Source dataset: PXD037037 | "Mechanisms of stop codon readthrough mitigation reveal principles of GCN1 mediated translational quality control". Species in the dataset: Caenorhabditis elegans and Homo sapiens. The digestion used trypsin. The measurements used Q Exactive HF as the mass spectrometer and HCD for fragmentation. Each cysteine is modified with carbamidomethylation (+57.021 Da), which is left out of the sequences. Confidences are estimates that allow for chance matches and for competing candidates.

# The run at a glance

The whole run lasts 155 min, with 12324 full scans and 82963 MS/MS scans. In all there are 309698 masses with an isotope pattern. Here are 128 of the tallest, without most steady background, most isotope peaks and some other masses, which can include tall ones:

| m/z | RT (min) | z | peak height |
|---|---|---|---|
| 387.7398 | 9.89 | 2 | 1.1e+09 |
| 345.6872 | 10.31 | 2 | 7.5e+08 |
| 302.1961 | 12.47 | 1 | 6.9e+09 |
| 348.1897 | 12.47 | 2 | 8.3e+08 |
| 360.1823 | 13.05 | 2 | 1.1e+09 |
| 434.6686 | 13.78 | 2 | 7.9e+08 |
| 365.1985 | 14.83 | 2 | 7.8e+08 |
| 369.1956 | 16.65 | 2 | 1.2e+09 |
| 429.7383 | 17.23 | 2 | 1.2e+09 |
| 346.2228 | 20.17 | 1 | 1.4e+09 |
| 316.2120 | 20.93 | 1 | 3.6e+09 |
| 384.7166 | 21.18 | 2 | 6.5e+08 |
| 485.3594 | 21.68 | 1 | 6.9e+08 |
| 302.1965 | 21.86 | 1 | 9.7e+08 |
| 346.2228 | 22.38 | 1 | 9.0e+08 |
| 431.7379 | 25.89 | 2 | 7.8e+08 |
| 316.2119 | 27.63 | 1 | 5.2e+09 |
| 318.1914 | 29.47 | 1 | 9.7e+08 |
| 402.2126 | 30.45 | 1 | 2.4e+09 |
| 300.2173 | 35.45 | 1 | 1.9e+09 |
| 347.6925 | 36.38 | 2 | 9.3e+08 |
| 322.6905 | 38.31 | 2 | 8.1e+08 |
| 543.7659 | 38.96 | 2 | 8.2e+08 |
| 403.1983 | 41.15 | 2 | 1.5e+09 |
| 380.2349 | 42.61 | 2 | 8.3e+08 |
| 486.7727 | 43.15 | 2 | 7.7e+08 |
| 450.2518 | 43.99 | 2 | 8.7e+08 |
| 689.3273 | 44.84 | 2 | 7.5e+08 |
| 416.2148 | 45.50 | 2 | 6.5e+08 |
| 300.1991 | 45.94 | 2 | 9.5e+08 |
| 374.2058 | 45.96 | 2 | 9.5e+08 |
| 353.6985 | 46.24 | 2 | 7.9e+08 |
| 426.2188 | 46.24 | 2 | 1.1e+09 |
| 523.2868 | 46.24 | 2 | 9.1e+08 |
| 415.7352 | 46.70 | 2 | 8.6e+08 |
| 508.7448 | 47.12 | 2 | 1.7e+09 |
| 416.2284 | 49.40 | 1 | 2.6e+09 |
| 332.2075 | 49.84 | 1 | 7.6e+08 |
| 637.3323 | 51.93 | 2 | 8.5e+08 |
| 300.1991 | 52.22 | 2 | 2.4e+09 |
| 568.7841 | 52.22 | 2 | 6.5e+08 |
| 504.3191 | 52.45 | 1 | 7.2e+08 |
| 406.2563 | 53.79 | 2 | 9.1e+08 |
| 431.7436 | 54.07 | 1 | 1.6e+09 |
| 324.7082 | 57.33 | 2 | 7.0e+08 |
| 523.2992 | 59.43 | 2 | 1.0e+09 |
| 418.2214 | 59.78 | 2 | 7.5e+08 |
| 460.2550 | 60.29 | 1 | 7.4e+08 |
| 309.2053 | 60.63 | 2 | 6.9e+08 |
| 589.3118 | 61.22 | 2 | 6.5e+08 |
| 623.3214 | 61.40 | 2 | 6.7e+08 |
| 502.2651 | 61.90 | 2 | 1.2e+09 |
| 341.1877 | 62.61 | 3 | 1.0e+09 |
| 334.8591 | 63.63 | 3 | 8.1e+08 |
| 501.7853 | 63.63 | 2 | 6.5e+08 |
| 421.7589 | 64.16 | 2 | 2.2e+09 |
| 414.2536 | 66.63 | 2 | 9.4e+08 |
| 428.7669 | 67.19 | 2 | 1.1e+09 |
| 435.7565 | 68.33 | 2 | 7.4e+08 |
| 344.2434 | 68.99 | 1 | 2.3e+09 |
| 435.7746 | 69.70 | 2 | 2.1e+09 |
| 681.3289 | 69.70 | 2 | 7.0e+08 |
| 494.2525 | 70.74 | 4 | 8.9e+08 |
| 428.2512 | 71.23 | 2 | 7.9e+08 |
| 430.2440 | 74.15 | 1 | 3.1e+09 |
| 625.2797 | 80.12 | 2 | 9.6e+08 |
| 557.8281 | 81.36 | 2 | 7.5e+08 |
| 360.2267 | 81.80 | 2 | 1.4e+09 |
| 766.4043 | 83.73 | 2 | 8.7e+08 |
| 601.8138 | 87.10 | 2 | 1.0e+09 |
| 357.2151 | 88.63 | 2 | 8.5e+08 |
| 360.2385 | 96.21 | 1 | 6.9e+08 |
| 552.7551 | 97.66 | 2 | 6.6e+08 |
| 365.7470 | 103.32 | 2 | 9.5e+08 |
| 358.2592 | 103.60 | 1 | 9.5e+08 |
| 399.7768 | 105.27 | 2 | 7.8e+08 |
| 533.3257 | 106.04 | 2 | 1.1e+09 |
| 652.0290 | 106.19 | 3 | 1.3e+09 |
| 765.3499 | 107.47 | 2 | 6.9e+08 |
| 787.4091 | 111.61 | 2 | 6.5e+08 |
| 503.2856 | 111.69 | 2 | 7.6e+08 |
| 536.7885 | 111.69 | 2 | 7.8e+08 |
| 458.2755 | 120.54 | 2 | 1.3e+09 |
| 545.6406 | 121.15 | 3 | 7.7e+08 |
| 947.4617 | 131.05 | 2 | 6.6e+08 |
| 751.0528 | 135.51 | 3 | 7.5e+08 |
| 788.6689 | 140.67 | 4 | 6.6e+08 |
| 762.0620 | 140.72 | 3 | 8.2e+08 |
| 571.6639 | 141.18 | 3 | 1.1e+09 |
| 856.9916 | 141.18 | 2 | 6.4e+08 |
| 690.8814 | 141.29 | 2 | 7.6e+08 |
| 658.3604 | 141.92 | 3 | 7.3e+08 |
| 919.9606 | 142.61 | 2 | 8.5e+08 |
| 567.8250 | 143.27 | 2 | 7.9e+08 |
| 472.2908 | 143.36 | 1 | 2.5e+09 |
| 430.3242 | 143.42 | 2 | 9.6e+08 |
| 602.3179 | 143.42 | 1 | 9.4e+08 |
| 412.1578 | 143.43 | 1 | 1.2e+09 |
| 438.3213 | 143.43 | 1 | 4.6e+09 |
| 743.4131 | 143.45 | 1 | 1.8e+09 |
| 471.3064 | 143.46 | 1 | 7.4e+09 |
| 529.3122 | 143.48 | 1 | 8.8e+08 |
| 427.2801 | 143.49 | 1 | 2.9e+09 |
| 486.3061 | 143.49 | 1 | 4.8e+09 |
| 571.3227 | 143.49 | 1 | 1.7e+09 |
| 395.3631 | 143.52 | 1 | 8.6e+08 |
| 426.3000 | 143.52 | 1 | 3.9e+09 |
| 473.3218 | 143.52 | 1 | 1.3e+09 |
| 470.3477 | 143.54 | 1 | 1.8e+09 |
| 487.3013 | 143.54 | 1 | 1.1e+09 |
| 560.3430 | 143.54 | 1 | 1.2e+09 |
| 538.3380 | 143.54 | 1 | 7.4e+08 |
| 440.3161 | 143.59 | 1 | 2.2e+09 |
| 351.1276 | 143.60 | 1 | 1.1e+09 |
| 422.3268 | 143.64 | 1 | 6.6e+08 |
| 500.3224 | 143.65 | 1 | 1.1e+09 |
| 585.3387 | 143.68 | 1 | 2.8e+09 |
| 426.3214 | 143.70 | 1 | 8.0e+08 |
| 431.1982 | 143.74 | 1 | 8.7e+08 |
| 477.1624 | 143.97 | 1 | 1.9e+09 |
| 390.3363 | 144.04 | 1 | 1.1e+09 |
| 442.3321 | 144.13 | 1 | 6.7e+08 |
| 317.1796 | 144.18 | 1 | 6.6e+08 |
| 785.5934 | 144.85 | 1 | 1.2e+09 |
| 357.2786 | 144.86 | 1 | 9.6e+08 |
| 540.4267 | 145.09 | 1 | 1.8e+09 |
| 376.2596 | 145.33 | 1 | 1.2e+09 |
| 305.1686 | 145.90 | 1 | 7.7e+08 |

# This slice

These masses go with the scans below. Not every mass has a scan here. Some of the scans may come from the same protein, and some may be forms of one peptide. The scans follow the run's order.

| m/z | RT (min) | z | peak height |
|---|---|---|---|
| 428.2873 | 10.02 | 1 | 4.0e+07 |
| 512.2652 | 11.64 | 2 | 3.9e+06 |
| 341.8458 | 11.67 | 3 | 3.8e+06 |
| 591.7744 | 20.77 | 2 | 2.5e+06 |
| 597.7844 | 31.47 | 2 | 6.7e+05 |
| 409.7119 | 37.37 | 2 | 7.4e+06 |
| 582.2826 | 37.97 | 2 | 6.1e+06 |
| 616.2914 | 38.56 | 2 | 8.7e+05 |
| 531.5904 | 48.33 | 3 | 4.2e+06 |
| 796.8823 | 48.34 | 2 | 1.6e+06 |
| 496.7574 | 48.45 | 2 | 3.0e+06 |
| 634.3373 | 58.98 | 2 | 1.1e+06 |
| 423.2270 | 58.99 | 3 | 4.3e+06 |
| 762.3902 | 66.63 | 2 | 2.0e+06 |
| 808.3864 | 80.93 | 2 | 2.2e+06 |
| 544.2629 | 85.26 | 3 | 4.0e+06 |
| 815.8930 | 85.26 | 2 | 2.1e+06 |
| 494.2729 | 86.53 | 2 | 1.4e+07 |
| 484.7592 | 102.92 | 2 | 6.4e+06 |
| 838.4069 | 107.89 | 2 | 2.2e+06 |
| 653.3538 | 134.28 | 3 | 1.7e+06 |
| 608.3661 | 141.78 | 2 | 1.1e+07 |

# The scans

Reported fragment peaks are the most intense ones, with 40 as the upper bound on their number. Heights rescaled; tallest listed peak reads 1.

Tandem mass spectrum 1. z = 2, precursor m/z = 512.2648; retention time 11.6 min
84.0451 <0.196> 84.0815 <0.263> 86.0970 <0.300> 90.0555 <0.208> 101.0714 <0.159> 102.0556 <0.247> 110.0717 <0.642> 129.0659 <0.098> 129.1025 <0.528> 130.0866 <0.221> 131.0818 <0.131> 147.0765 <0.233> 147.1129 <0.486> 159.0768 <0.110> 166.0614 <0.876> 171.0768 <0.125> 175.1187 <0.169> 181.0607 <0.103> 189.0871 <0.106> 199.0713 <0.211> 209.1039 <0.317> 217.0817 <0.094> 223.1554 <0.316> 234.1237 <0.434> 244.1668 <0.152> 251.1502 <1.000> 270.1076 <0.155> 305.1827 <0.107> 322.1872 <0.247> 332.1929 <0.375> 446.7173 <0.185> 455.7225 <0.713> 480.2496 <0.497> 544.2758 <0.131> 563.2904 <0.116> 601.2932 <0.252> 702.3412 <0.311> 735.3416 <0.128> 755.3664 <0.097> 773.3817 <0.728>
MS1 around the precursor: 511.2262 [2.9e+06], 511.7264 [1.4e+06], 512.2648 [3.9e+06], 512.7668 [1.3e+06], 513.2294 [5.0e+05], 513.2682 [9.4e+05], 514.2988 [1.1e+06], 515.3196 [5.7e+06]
Annotated peaks: 147.1129 [y(1)+], 332.1929 [y(3)+], 544.2758 [y(5)+], 601.2932 [y(6)+], 702.3412 [y(7)+], 773.3817 [y(8)+], 455.7225 [y(9)++], 251.1502 [b(2)+], 322.1872 [b(3)+], 129.1025 [y(1)-H2O+], 130.0866 [y(1)-NH3+], 755.3664 [y(8)-H2O+], 446.7173 [y(9)-H2O++], 223.1554 [a(2)+], 131.0818 [int. TG-CO], 159.0768 [int. TG], 209.1039 [int. HA], 270.1076 [int. GPD], 84.0451 [Imm-Q-NH3], 84.0815 [Imm-K-NH3], 86.0970 [Imm-L/I], 101.0714 [Imm-Q], 110.0717 [Imm-H]
Top hit: IHATGPDGQK
Est. probability: 99%

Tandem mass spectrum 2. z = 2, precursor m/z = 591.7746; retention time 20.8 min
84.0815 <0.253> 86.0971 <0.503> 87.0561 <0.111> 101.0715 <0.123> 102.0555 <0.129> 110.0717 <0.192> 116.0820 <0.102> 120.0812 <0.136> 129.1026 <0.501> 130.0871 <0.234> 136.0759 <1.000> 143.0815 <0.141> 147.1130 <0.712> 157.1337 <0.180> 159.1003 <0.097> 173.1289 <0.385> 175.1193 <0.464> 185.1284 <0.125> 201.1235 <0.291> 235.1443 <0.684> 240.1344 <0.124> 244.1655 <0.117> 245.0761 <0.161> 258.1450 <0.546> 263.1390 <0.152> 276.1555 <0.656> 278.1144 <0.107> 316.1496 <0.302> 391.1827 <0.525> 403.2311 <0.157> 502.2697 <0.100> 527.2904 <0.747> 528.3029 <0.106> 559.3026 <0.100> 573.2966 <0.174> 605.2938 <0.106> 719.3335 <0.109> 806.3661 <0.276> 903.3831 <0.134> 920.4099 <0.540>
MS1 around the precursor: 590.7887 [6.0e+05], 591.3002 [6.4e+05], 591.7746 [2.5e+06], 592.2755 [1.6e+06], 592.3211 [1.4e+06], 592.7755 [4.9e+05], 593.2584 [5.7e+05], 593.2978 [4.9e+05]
Annotated peaks: 175.1193 [y(1)+], 403.2311 [y(3)+], 605.2938 [y(5)+], 719.3335 [y(6)+], 806.3661 [y(7)+], 920.4099 [y(8)+], 263.1390 [b(2)+], 903.3831 [y(8)-NH3+], 235.1443 [a(2)+], 87.0561 [Imm-N], 102.0555 [Imm-E], 136.0759 [Imm-Y]
Top hit: VYNSNSDVER
Est. probability: 99%

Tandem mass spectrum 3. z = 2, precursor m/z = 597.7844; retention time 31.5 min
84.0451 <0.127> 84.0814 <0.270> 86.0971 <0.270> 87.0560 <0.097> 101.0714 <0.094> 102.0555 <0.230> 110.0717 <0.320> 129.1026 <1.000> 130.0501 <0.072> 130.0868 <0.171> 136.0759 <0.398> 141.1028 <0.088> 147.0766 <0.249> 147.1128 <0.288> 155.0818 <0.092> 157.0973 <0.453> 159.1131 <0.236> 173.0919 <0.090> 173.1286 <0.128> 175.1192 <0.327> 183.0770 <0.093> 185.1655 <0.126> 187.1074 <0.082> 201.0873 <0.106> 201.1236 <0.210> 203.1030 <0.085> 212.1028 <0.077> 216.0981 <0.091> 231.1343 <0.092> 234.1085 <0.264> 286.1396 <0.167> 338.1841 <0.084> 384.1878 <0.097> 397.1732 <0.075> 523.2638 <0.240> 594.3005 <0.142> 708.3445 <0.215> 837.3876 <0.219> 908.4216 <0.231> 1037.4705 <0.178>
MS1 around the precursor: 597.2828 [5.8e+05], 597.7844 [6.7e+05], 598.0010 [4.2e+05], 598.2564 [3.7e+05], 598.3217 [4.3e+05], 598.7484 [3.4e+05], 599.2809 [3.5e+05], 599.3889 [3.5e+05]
Annotated peaks: 175.1192 [y(1)+], 338.1841 [y(2)+], 523.2638 [y(4)+], 594.3005 [y(5)+], 708.3445 [y(6)+], 837.3876 [y(7)+], 908.4216 [y(8)+], 1037.4705 [y(9)+], 157.0973 [b(2)+], 286.1396 [b(3)+], 129.1026 [a(2)+], 173.0919 [int. EA-CO], 183.0770 [int. EA-H2O], 201.0873 [int. EA], 84.0451 [Imm-E-H2O], 87.0560 [Imm-N], 101.0714 [Imm-Q], 102.0555 [Imm-E], 136.0759 [Imm-Y]
Top hit: GVEAENAGQYR selected as M+1
Est. probability: 99%

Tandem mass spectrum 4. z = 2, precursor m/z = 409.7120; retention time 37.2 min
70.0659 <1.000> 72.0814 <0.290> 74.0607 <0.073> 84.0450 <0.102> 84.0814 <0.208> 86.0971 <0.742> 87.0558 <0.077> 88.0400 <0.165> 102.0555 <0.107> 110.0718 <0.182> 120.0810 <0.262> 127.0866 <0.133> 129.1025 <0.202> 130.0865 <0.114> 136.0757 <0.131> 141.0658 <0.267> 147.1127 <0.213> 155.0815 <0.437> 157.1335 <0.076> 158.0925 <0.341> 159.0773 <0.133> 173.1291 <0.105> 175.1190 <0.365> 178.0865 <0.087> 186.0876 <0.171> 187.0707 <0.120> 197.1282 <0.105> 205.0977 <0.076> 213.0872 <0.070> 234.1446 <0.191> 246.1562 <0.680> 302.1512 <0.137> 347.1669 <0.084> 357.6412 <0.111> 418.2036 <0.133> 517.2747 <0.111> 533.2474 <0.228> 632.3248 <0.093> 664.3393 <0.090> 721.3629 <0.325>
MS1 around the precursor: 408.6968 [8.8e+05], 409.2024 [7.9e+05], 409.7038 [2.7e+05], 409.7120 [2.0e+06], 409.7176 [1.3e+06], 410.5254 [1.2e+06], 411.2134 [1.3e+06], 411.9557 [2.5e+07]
Annotated peaks: 175.1190 [y(1)+], 246.1562 [y(2)+], 418.2036 [y(4)+], 517.2747 [y(5)+], 664.3393 [y(6)+], 721.3629 [y(7)+], 155.0815 [b(2)+], 302.1512 [b(3)+], 158.0925 [y(1)-NH3+], 127.0866 [a(2)+], 159.0773 [int. DA-CO], 187.0707 [int. DA], 205.0977 [int. GF], 70.0659 [Imm-P], 72.0814 [Imm-V], 88.0400 [Imm-D], 120.0810 [Imm-F]
Top hit: PGFVGDAR
Est. probability: 99%

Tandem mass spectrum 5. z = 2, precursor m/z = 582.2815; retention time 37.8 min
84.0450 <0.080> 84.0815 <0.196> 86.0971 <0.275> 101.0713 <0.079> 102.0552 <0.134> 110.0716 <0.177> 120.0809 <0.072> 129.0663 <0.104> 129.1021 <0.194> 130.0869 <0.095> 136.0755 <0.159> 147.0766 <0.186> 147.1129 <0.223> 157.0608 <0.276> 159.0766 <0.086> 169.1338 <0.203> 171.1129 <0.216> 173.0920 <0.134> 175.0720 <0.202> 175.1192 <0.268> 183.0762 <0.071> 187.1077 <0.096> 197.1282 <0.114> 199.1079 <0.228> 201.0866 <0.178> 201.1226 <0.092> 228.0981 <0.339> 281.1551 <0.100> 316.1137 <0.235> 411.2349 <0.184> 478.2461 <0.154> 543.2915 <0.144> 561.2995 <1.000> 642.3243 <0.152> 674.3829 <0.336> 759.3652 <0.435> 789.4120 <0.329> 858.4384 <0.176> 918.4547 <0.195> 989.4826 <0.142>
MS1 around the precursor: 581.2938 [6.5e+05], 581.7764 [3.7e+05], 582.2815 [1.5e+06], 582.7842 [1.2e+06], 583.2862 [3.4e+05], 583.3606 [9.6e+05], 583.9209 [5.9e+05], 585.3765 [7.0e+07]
Annotated peaks: 175.1192 [y(1)+], 561.2995 [y(5)+], 281.1551 [y(5)++], 674.3829 [y(6)+], 789.4120 [y(7)+], 918.4547 [y(8)+], 989.4826 [y(9)+], 175.0720 [b(2)+], 543.2915 [y(5)-H2O+], 157.0608 [b(2)-H2O+], 228.0981 [b(3)-H2O+], 147.0766 [a(2)+], 159.0766 [int. SA], 171.1129 [int. PT-CO], 173.0920 [int. AE-CO], 183.0762 [int. AE-H2O], 199.1079 [int. PT], 201.0866 [int. AE], 316.1137 [int. AED], 84.0450 [Imm-E-H2O], 86.0971 [Imm-L/I], 102.0552 [Imm-E]
Top hit: SSAEDLPTTSR
Est. probability: 99%

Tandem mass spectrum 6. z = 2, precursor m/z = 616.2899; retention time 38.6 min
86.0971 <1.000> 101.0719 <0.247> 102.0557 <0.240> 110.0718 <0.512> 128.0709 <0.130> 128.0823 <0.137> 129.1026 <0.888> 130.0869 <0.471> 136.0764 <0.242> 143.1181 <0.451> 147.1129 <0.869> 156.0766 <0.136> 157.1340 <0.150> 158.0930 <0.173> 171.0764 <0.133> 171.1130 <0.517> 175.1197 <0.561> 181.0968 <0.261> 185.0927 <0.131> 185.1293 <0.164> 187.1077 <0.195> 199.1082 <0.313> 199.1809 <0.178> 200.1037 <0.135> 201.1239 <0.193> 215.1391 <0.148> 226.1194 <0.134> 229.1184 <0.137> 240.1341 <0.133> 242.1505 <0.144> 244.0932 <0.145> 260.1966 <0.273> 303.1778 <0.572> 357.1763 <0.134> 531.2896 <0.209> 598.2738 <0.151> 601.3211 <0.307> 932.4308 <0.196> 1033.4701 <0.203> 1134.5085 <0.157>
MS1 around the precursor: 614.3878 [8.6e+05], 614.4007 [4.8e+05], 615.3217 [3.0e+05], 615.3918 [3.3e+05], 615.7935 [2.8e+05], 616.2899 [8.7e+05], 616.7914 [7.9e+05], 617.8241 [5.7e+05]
Annotated peaks: 147.1129 [y(1)+], 260.1966 [y(2)+], 601.3211 [y(5)+], 932.4308 [y(8)+], 1033.4701 [y(9)+], 1134.5085 [y(10)+], 199.1082 [b(2)+], 129.1026 [y(1)-H2O+], 130.0869 [y(1)-NH3+], 357.1763 [y(6)-NH3++], 181.0968 [b(2)-H2O+], 171.1130 [a(2)+], 86.0971 [Imm-L/I], 102.0557 [Imm-E]
Top hit: PTTSDEPDELK
Est. probability: 99%

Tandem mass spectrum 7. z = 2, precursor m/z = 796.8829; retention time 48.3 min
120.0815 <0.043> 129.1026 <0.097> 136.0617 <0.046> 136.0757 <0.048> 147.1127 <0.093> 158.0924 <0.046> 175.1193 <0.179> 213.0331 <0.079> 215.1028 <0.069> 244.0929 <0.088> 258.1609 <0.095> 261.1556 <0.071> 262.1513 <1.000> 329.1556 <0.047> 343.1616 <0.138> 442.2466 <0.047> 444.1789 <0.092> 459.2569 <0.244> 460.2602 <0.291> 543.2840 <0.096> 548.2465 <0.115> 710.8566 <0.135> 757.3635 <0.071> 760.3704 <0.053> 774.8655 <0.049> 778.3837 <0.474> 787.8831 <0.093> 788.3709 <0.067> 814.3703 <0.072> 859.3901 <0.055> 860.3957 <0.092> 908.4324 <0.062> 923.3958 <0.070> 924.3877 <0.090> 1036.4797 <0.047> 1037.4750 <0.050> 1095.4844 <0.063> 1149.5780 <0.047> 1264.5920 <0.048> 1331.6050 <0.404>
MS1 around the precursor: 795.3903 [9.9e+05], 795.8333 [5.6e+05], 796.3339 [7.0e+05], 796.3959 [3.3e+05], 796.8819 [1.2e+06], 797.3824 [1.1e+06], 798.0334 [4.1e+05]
Annotated peaks: 175.1193 [y(1)+], 262.1513 [y(2)+], 908.4324 [y(8)+], 1149.5780 [y(10)+], 1264.5920 [y(11)+], 710.8566 [y(12)++], 329.1556 [b(3)+], 444.1789 [b(4)+], 814.3703 [b(7)+], 1331.6050 [b(12)+], 158.0924 [y(1)-NH3+], 787.8831 [p-H2O++], 788.3709 [p-NH3++], 244.0929 [int. DQ]
Top hit: GDRDQLELTTSDSR
Est. probability: 99%

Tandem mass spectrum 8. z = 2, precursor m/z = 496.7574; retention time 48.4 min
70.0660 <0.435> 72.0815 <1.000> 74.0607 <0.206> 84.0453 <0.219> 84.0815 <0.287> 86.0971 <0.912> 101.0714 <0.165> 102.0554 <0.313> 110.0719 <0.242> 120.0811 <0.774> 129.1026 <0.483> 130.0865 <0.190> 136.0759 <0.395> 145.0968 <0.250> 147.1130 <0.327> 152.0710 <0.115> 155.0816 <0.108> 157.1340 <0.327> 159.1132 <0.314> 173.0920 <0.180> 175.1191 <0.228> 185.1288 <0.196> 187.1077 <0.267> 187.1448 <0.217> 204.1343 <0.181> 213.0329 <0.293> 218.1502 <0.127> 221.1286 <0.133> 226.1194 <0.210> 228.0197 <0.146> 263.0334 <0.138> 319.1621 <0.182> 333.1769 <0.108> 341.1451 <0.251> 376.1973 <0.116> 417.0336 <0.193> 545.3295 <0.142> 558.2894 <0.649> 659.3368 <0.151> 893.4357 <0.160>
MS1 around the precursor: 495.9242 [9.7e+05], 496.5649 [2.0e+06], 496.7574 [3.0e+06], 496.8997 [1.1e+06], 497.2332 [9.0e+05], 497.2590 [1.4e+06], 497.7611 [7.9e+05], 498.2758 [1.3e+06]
Annotated peaks: 147.1130 [y(1)+], 218.1502 [y(2)+], 333.1769 [y(3)+], 558.2894 [y(5)+], 659.3368 [y(6)+], 893.4357 [y(8)+], 187.1077 [b(2)+], 129.1026 [y(1)-H2O+], 130.0865 [y(1)-NH3+], 159.1132 [a(2)+], 341.1451 [int. PQD], 70.0660 [Imm-P], 72.0815 [Imm-V], 74.0607 [Imm-T], 84.0453 [Imm-Q-NH3], 84.0815 [Imm-K-NH3], 101.0714 [Imm-Q], 120.0811 [Imm-F]
Top hit: VSFTPQDAK
Est. probability: 99%

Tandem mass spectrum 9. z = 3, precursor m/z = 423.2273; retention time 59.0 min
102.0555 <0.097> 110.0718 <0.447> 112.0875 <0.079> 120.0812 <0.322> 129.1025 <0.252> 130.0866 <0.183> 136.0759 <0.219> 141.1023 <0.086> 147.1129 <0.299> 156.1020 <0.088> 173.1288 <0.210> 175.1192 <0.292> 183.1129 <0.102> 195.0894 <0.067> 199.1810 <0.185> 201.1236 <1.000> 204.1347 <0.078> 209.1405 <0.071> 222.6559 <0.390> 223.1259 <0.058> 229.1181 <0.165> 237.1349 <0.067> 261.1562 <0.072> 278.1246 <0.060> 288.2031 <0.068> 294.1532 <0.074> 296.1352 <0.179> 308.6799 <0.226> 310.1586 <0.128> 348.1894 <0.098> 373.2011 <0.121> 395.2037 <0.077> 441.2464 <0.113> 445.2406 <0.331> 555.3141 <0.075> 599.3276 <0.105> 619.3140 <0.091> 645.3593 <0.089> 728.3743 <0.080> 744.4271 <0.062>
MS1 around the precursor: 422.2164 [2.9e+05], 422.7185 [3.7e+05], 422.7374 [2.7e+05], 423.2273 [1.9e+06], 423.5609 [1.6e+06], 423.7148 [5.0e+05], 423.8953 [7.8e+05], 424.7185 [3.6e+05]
Annotated peaks: 147.1129 [y(1)+], 204.1347 [y(2)+], 261.1562 [y(3)+], 348.1894 [y(4)+], 445.2406 [y(5)+], 223.1259 [y(5)++], 645.3593 [y(7)+], 744.4271 [y(8)+], 441.2464 [y(9)++], 229.1181 [b(2)+], 129.1025 [y(1)-H2O+], 130.0866 [y(1)-NH3+], 201.1236 [a(2)+], 209.1405 [int. HV-CO], 237.1349 [int. HV], 278.1246 [int. SAH-H2O], 296.1352 [int. SAH], 395.2037 [int. SAHV], 110.0718 [Imm-H]
Top hit: DISAHVTVPSGGK
Est. probability: 99%

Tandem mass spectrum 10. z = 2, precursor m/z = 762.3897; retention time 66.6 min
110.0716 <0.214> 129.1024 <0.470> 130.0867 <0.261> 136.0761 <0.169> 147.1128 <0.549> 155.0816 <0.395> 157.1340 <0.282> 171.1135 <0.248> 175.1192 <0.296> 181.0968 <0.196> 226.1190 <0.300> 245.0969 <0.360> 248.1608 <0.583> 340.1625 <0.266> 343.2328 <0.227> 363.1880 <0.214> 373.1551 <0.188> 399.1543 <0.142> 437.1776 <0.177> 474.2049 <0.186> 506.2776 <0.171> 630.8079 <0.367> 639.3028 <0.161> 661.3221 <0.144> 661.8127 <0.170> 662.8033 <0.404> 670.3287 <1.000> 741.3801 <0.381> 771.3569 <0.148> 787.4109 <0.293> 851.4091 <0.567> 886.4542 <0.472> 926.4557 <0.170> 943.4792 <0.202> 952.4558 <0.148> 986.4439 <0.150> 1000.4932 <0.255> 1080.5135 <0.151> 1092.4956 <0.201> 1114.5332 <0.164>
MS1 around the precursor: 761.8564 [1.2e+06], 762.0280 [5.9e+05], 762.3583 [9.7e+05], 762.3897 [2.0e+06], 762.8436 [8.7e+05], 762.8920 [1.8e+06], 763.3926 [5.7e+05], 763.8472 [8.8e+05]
Annotated peaks: 147.1128 [y(1)+], 248.1608 [y(2)+], 363.1880 [y(3)+], 886.4542 [y(8)+], 943.4792 [y(9)+], 1000.4932 [y(10)+], 1114.5332 [y(11)+], 670.3287 [y(14)++], 129.1024 [y(1)-H2O+], 130.0867 [y(1)-NH3+], 926.4557 [y(9)-NH3+], 661.3221 [y(14)-H2O++], 661.8127 [y(14)-NH3++], 506.2776 [b(6)-H2O+], 157.1340 [a(2)+], 155.0816 [int. PG], 226.1190 [int. PGA], 340.1625 [int. PGAN], 639.3028 [int. PPTEVD]
Top hit: AIPGANGGPPTEVDTK
Est. probability: 99%

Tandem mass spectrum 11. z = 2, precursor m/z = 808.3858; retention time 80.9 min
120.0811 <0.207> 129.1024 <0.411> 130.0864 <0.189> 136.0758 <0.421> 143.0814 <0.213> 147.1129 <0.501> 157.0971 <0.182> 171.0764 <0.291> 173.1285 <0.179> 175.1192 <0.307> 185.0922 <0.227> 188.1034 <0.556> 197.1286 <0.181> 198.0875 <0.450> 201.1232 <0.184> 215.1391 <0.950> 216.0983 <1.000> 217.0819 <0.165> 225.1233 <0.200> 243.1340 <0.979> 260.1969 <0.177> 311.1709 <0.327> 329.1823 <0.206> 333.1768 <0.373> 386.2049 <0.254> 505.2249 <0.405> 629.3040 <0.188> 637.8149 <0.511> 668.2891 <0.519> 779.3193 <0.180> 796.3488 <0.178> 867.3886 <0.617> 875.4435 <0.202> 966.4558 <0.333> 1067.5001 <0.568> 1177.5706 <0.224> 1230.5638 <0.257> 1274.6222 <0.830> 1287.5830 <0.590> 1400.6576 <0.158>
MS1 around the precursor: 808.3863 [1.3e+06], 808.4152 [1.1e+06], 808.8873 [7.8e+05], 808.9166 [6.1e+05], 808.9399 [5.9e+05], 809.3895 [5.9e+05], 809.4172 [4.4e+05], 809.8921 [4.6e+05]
Annotated peaks: 147.1129 [y(1)+], 333.1768 [y(3)+], 505.2249 [y(5)+], 668.2891 [y(6)+], 796.3488 [y(7)+], 867.3886 [y(8)+], 966.4558 [y(9)+], 1067.5001 [y(10)+], 1230.5638 [y(11)+], 1287.5830 [y(12)+], 216.0983 [b(2)+], 329.1823 [b(3)+], 386.2049 [b(4)+], 129.1024 [y(1)-H2O+], 130.0864 [y(1)-NH3+], 779.3193 [y(7)-NH3+], 198.0875 [b(2)-H2O+], 311.1709 [b(3)-H2O+], 188.1034 [a(2)+], 173.1285 [int. TV-CO], 197.1286 [int. TL-H2O], 201.1232 [int. TV], 215.1391 [int. TL], 136.0758 [Imm-Y]
Top hit: NTLGYTVAQYGDGEK
Est. probability: 99%

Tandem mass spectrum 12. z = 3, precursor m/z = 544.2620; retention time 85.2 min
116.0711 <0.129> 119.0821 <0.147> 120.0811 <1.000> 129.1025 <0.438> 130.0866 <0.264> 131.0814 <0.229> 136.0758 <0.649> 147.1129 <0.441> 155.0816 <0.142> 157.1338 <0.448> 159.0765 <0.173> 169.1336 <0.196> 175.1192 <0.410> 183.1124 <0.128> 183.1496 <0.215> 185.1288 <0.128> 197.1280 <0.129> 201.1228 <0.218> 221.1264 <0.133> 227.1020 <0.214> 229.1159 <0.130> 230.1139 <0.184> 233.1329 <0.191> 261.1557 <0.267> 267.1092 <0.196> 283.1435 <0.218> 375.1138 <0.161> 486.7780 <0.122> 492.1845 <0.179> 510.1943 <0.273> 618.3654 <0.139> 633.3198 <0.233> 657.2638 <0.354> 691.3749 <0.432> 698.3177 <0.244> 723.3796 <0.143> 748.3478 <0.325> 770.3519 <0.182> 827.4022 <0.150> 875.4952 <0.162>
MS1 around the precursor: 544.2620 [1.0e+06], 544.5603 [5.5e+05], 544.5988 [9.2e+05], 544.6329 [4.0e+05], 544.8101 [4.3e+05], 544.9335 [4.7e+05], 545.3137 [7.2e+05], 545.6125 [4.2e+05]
Annotated peaks: 147.1129 [y(1)+], 261.1557 [y(2)+], 131.0814 [y(2)++], 633.3198 [y(6)+], 748.3478 [y(7)+], 267.1092 [b(2)+], 510.1943 [b(4)+], 657.2638 [b(5)+], 770.3519 [b(6)+], 129.1025 [y(1)-H2O+], 130.0866 [y(1)-NH3+], 492.1845 [b(4)-H2O+], 375.1138 [int. DGSD], 120.0811 [Imm-F]
Top hit: EHNEFIIDGSDINK
Est. probability: 99%

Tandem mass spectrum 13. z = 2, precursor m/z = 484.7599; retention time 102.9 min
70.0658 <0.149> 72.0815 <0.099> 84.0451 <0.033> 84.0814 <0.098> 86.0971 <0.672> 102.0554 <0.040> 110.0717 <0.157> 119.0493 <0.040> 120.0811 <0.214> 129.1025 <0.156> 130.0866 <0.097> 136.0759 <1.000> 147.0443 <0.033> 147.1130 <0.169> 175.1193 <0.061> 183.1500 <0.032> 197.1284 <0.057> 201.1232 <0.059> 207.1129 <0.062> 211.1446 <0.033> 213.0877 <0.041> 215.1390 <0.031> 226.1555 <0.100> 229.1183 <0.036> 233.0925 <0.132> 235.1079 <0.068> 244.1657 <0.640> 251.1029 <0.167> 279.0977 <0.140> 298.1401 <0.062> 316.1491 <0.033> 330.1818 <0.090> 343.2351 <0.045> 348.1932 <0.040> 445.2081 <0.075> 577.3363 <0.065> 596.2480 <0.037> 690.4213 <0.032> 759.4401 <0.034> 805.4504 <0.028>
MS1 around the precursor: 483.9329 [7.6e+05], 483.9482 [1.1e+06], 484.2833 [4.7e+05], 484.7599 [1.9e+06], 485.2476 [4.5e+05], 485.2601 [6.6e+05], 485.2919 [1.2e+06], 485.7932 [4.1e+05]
Annotated peaks: 147.1130 [y(1)+], 244.1657 [y(2)+], 343.2351 [y(3)+], 577.3363 [y(5)+], 690.4213 [y(6)+], 805.4504 [y(7)+], 279.0977 [b(2)+], 129.1025 [y(1)-H2O+], 130.0866 [y(1)-NH3+], 226.1555 [y(2)-H2O+], 251.1029 [a(2)+], 197.1284 [int. VP], 201.1232 [int. IS], 207.1129 [int. SF-CO], 229.1183 [int. DI], 235.1079 [int. SF], 298.1401 [int. DIS-H2O], 316.1491 [int. DIS], 330.1818 [int. ISF-H2O], 348.1932 [int. ISF], 70.0658 [Imm-P], 72.0815 [Imm-V], 84.0814 [Imm-K-NH3], 86.0971 [Imm-L/I], 120.0811 [Imm-F], 136.0759 [Imm-Y]
Top hit: YDISFVPK
Est. probability: 99%

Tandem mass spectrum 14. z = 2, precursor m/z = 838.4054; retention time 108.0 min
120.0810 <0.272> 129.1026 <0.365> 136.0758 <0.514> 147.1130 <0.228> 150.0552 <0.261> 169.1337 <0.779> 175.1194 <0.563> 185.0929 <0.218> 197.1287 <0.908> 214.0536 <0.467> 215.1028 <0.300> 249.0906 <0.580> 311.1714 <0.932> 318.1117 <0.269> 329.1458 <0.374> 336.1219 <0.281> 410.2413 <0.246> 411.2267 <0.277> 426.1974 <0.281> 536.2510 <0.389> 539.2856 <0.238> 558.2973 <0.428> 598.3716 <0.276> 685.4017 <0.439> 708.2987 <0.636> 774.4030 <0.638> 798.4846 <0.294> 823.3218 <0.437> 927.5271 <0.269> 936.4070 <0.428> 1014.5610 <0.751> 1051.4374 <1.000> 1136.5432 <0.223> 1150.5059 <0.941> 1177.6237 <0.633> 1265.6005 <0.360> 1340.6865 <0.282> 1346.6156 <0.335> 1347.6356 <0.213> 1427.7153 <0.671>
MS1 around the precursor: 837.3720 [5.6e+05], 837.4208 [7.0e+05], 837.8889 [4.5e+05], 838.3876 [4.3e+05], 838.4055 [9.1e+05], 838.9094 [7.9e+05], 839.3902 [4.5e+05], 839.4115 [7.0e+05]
Annotated peaks: 175.1194 [y(1)+], 598.3716 [y(6)+], 685.4017 [y(7)+], 798.4846 [y(8)+], 927.5271 [y(9)+], 1014.5610 [y(10)+], 1177.6237 [y(11)+], 1340.6865 [y(12)+], 1427.7153 [y(13)+], 249.0906 [b(2)+], 336.1219 [b(3)+], 185.0929 [b(2)-CH4SO+], 318.1117 [b(3)-H2O+], 136.0758 [Imm-Y]
Top hit: TM[+15.9949]SYYSELSGPGLVR
Est. probability: 99%

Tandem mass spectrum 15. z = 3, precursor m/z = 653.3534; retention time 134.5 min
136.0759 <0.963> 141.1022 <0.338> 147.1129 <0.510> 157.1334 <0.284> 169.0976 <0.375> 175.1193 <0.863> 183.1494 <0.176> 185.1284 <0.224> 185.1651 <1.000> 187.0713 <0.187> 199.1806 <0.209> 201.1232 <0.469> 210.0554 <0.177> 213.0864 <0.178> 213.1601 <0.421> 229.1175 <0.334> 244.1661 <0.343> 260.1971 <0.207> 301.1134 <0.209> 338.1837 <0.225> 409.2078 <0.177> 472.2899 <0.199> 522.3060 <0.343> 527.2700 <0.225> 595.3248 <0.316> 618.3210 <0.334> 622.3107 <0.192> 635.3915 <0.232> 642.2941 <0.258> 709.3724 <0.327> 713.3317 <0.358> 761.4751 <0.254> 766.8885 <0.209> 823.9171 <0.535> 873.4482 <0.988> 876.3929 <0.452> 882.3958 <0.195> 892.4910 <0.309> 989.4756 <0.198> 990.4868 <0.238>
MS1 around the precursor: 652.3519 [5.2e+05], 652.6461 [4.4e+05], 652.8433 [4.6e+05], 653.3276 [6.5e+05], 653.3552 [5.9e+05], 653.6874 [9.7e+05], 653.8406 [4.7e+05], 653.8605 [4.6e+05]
Annotated peaks: 175.1193 [y(1)+], 472.2899 [y(8)++], 595.3248 [y(10)++], 709.3724 [y(12)++], 766.8885 [y(13)++], 823.9171 [y(14)++], 873.4482 [y(15)++], 213.1601 [b(2)+], 185.1651 [a(2)+]
Top hit: VIVNDLDMDRDGTLLLR
Est. probability: 90%

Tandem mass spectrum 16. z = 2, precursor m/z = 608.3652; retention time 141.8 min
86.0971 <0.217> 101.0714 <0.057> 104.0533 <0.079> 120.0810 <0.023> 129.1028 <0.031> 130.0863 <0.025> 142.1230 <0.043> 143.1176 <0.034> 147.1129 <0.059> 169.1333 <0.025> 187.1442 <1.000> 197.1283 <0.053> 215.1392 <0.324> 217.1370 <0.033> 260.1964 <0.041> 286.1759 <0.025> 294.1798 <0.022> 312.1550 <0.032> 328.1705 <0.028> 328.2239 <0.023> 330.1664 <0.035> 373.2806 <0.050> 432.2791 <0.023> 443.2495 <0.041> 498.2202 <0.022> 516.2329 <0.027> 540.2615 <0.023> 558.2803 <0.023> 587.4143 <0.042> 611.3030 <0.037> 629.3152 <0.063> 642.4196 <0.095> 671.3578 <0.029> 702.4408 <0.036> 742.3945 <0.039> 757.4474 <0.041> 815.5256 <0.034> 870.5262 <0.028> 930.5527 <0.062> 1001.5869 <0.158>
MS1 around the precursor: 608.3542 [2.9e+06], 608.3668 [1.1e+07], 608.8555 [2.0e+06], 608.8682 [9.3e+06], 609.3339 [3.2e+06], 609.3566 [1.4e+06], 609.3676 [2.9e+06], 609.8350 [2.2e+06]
Annotated peaks: 147.1129 [y(1)+], 260.1964 [y(2)+], 373.2806 [y(3)+], 587.4143 [y(5)+], 702.4408 [y(6)+], 815.5256 [y(7)+], 930.5527 [y(8)+], 1001.5869 [y(9)+], 215.1392 [b(2)+], 286.1759 [b(3)+], 629.3152 [b(6)+], 129.1028 [y(1)-H2O+], 130.0863 [y(1)-NH3+], 197.1283 [b(2)-H2O+], 611.3030 [b(6)-H2O+], 187.1442 [a(2)+], 312.1550 [int. LDT-H2O], 328.2239 [int. TLL], 330.1664 [int. LDT], 443.2495 [int. LDTL], 86.0971 [Imm-L/I]
Top hit: TLADLDTLLIK
Est. probability: 99%

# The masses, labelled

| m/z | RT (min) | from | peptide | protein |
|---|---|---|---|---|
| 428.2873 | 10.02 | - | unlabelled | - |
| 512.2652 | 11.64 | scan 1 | IHATGPDGQK | fln-2 |
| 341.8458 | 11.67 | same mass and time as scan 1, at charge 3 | IHATGPDGQK | fln-2 |
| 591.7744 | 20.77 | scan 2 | VYNSNSDVER | fln-2 |
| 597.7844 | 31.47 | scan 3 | GVEAENAGQYR selected as M+1 | unc-52 |
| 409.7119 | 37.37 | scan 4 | PGFVGDAR | unc-52 |
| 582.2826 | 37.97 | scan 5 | SSAEDLPTTSR | fln-2 |
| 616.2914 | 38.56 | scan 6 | PTTSDEPDELK | rbc-1 |
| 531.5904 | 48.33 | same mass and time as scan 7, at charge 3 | GDRDQLELTTSDSR | unc-52 |
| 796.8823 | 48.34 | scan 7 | GDRDQLELTTSDSR | unc-52 |
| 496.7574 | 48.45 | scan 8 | VSFTPQDAK | fln-2 |
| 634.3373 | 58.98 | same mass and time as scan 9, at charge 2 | DISAHVTVPSGGK | fln-2 |
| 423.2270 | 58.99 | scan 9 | DISAHVTVPSGGK | fln-2 |
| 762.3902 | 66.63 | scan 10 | AIPGANGGPPTEVDTK | fln-2 |
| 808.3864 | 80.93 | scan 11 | NTLGYTVAQYGDGEK | fln-2 |
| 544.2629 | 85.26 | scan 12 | EHNEFIIDGSDINK | fln-2 |
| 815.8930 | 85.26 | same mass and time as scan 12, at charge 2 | EHNEFIIDGSDINK | fln-2 |
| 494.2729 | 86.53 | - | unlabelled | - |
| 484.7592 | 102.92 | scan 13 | YDISFVPK | fln-2 |
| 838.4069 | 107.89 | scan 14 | TM[+15.9949]SYYSELSGPGLVR | fln-2 |
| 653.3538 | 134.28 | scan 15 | VIVNDLDMDRDGTLLLR | fln-2 |
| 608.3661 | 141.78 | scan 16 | TLADLDTLLIK | unc-52 |

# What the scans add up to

- Scans 1, 2, 5, 8, 9, 10, 11, 12, 13, 14 and 15: 11 peptides of Calponin-homology (CH) domain-containing protein (fln-2, A0A4V0IK09). These scans cover residues 794-806, 955-969, 1244-1253, 1407-1421, 1863-1878, 2219-2226, 2403-2411, 2708-2717, 2768-2784, 2862-2872 and 2918-2931 of its 3257 residues.
- Scans 3, 4, 7 and 16: 4 peptides of Basement membrane proteoglycan (unc-52, Q06561). These scans cover residues 747-760, 877-887, 988-995 and 1189-1199 of its 3375 residues.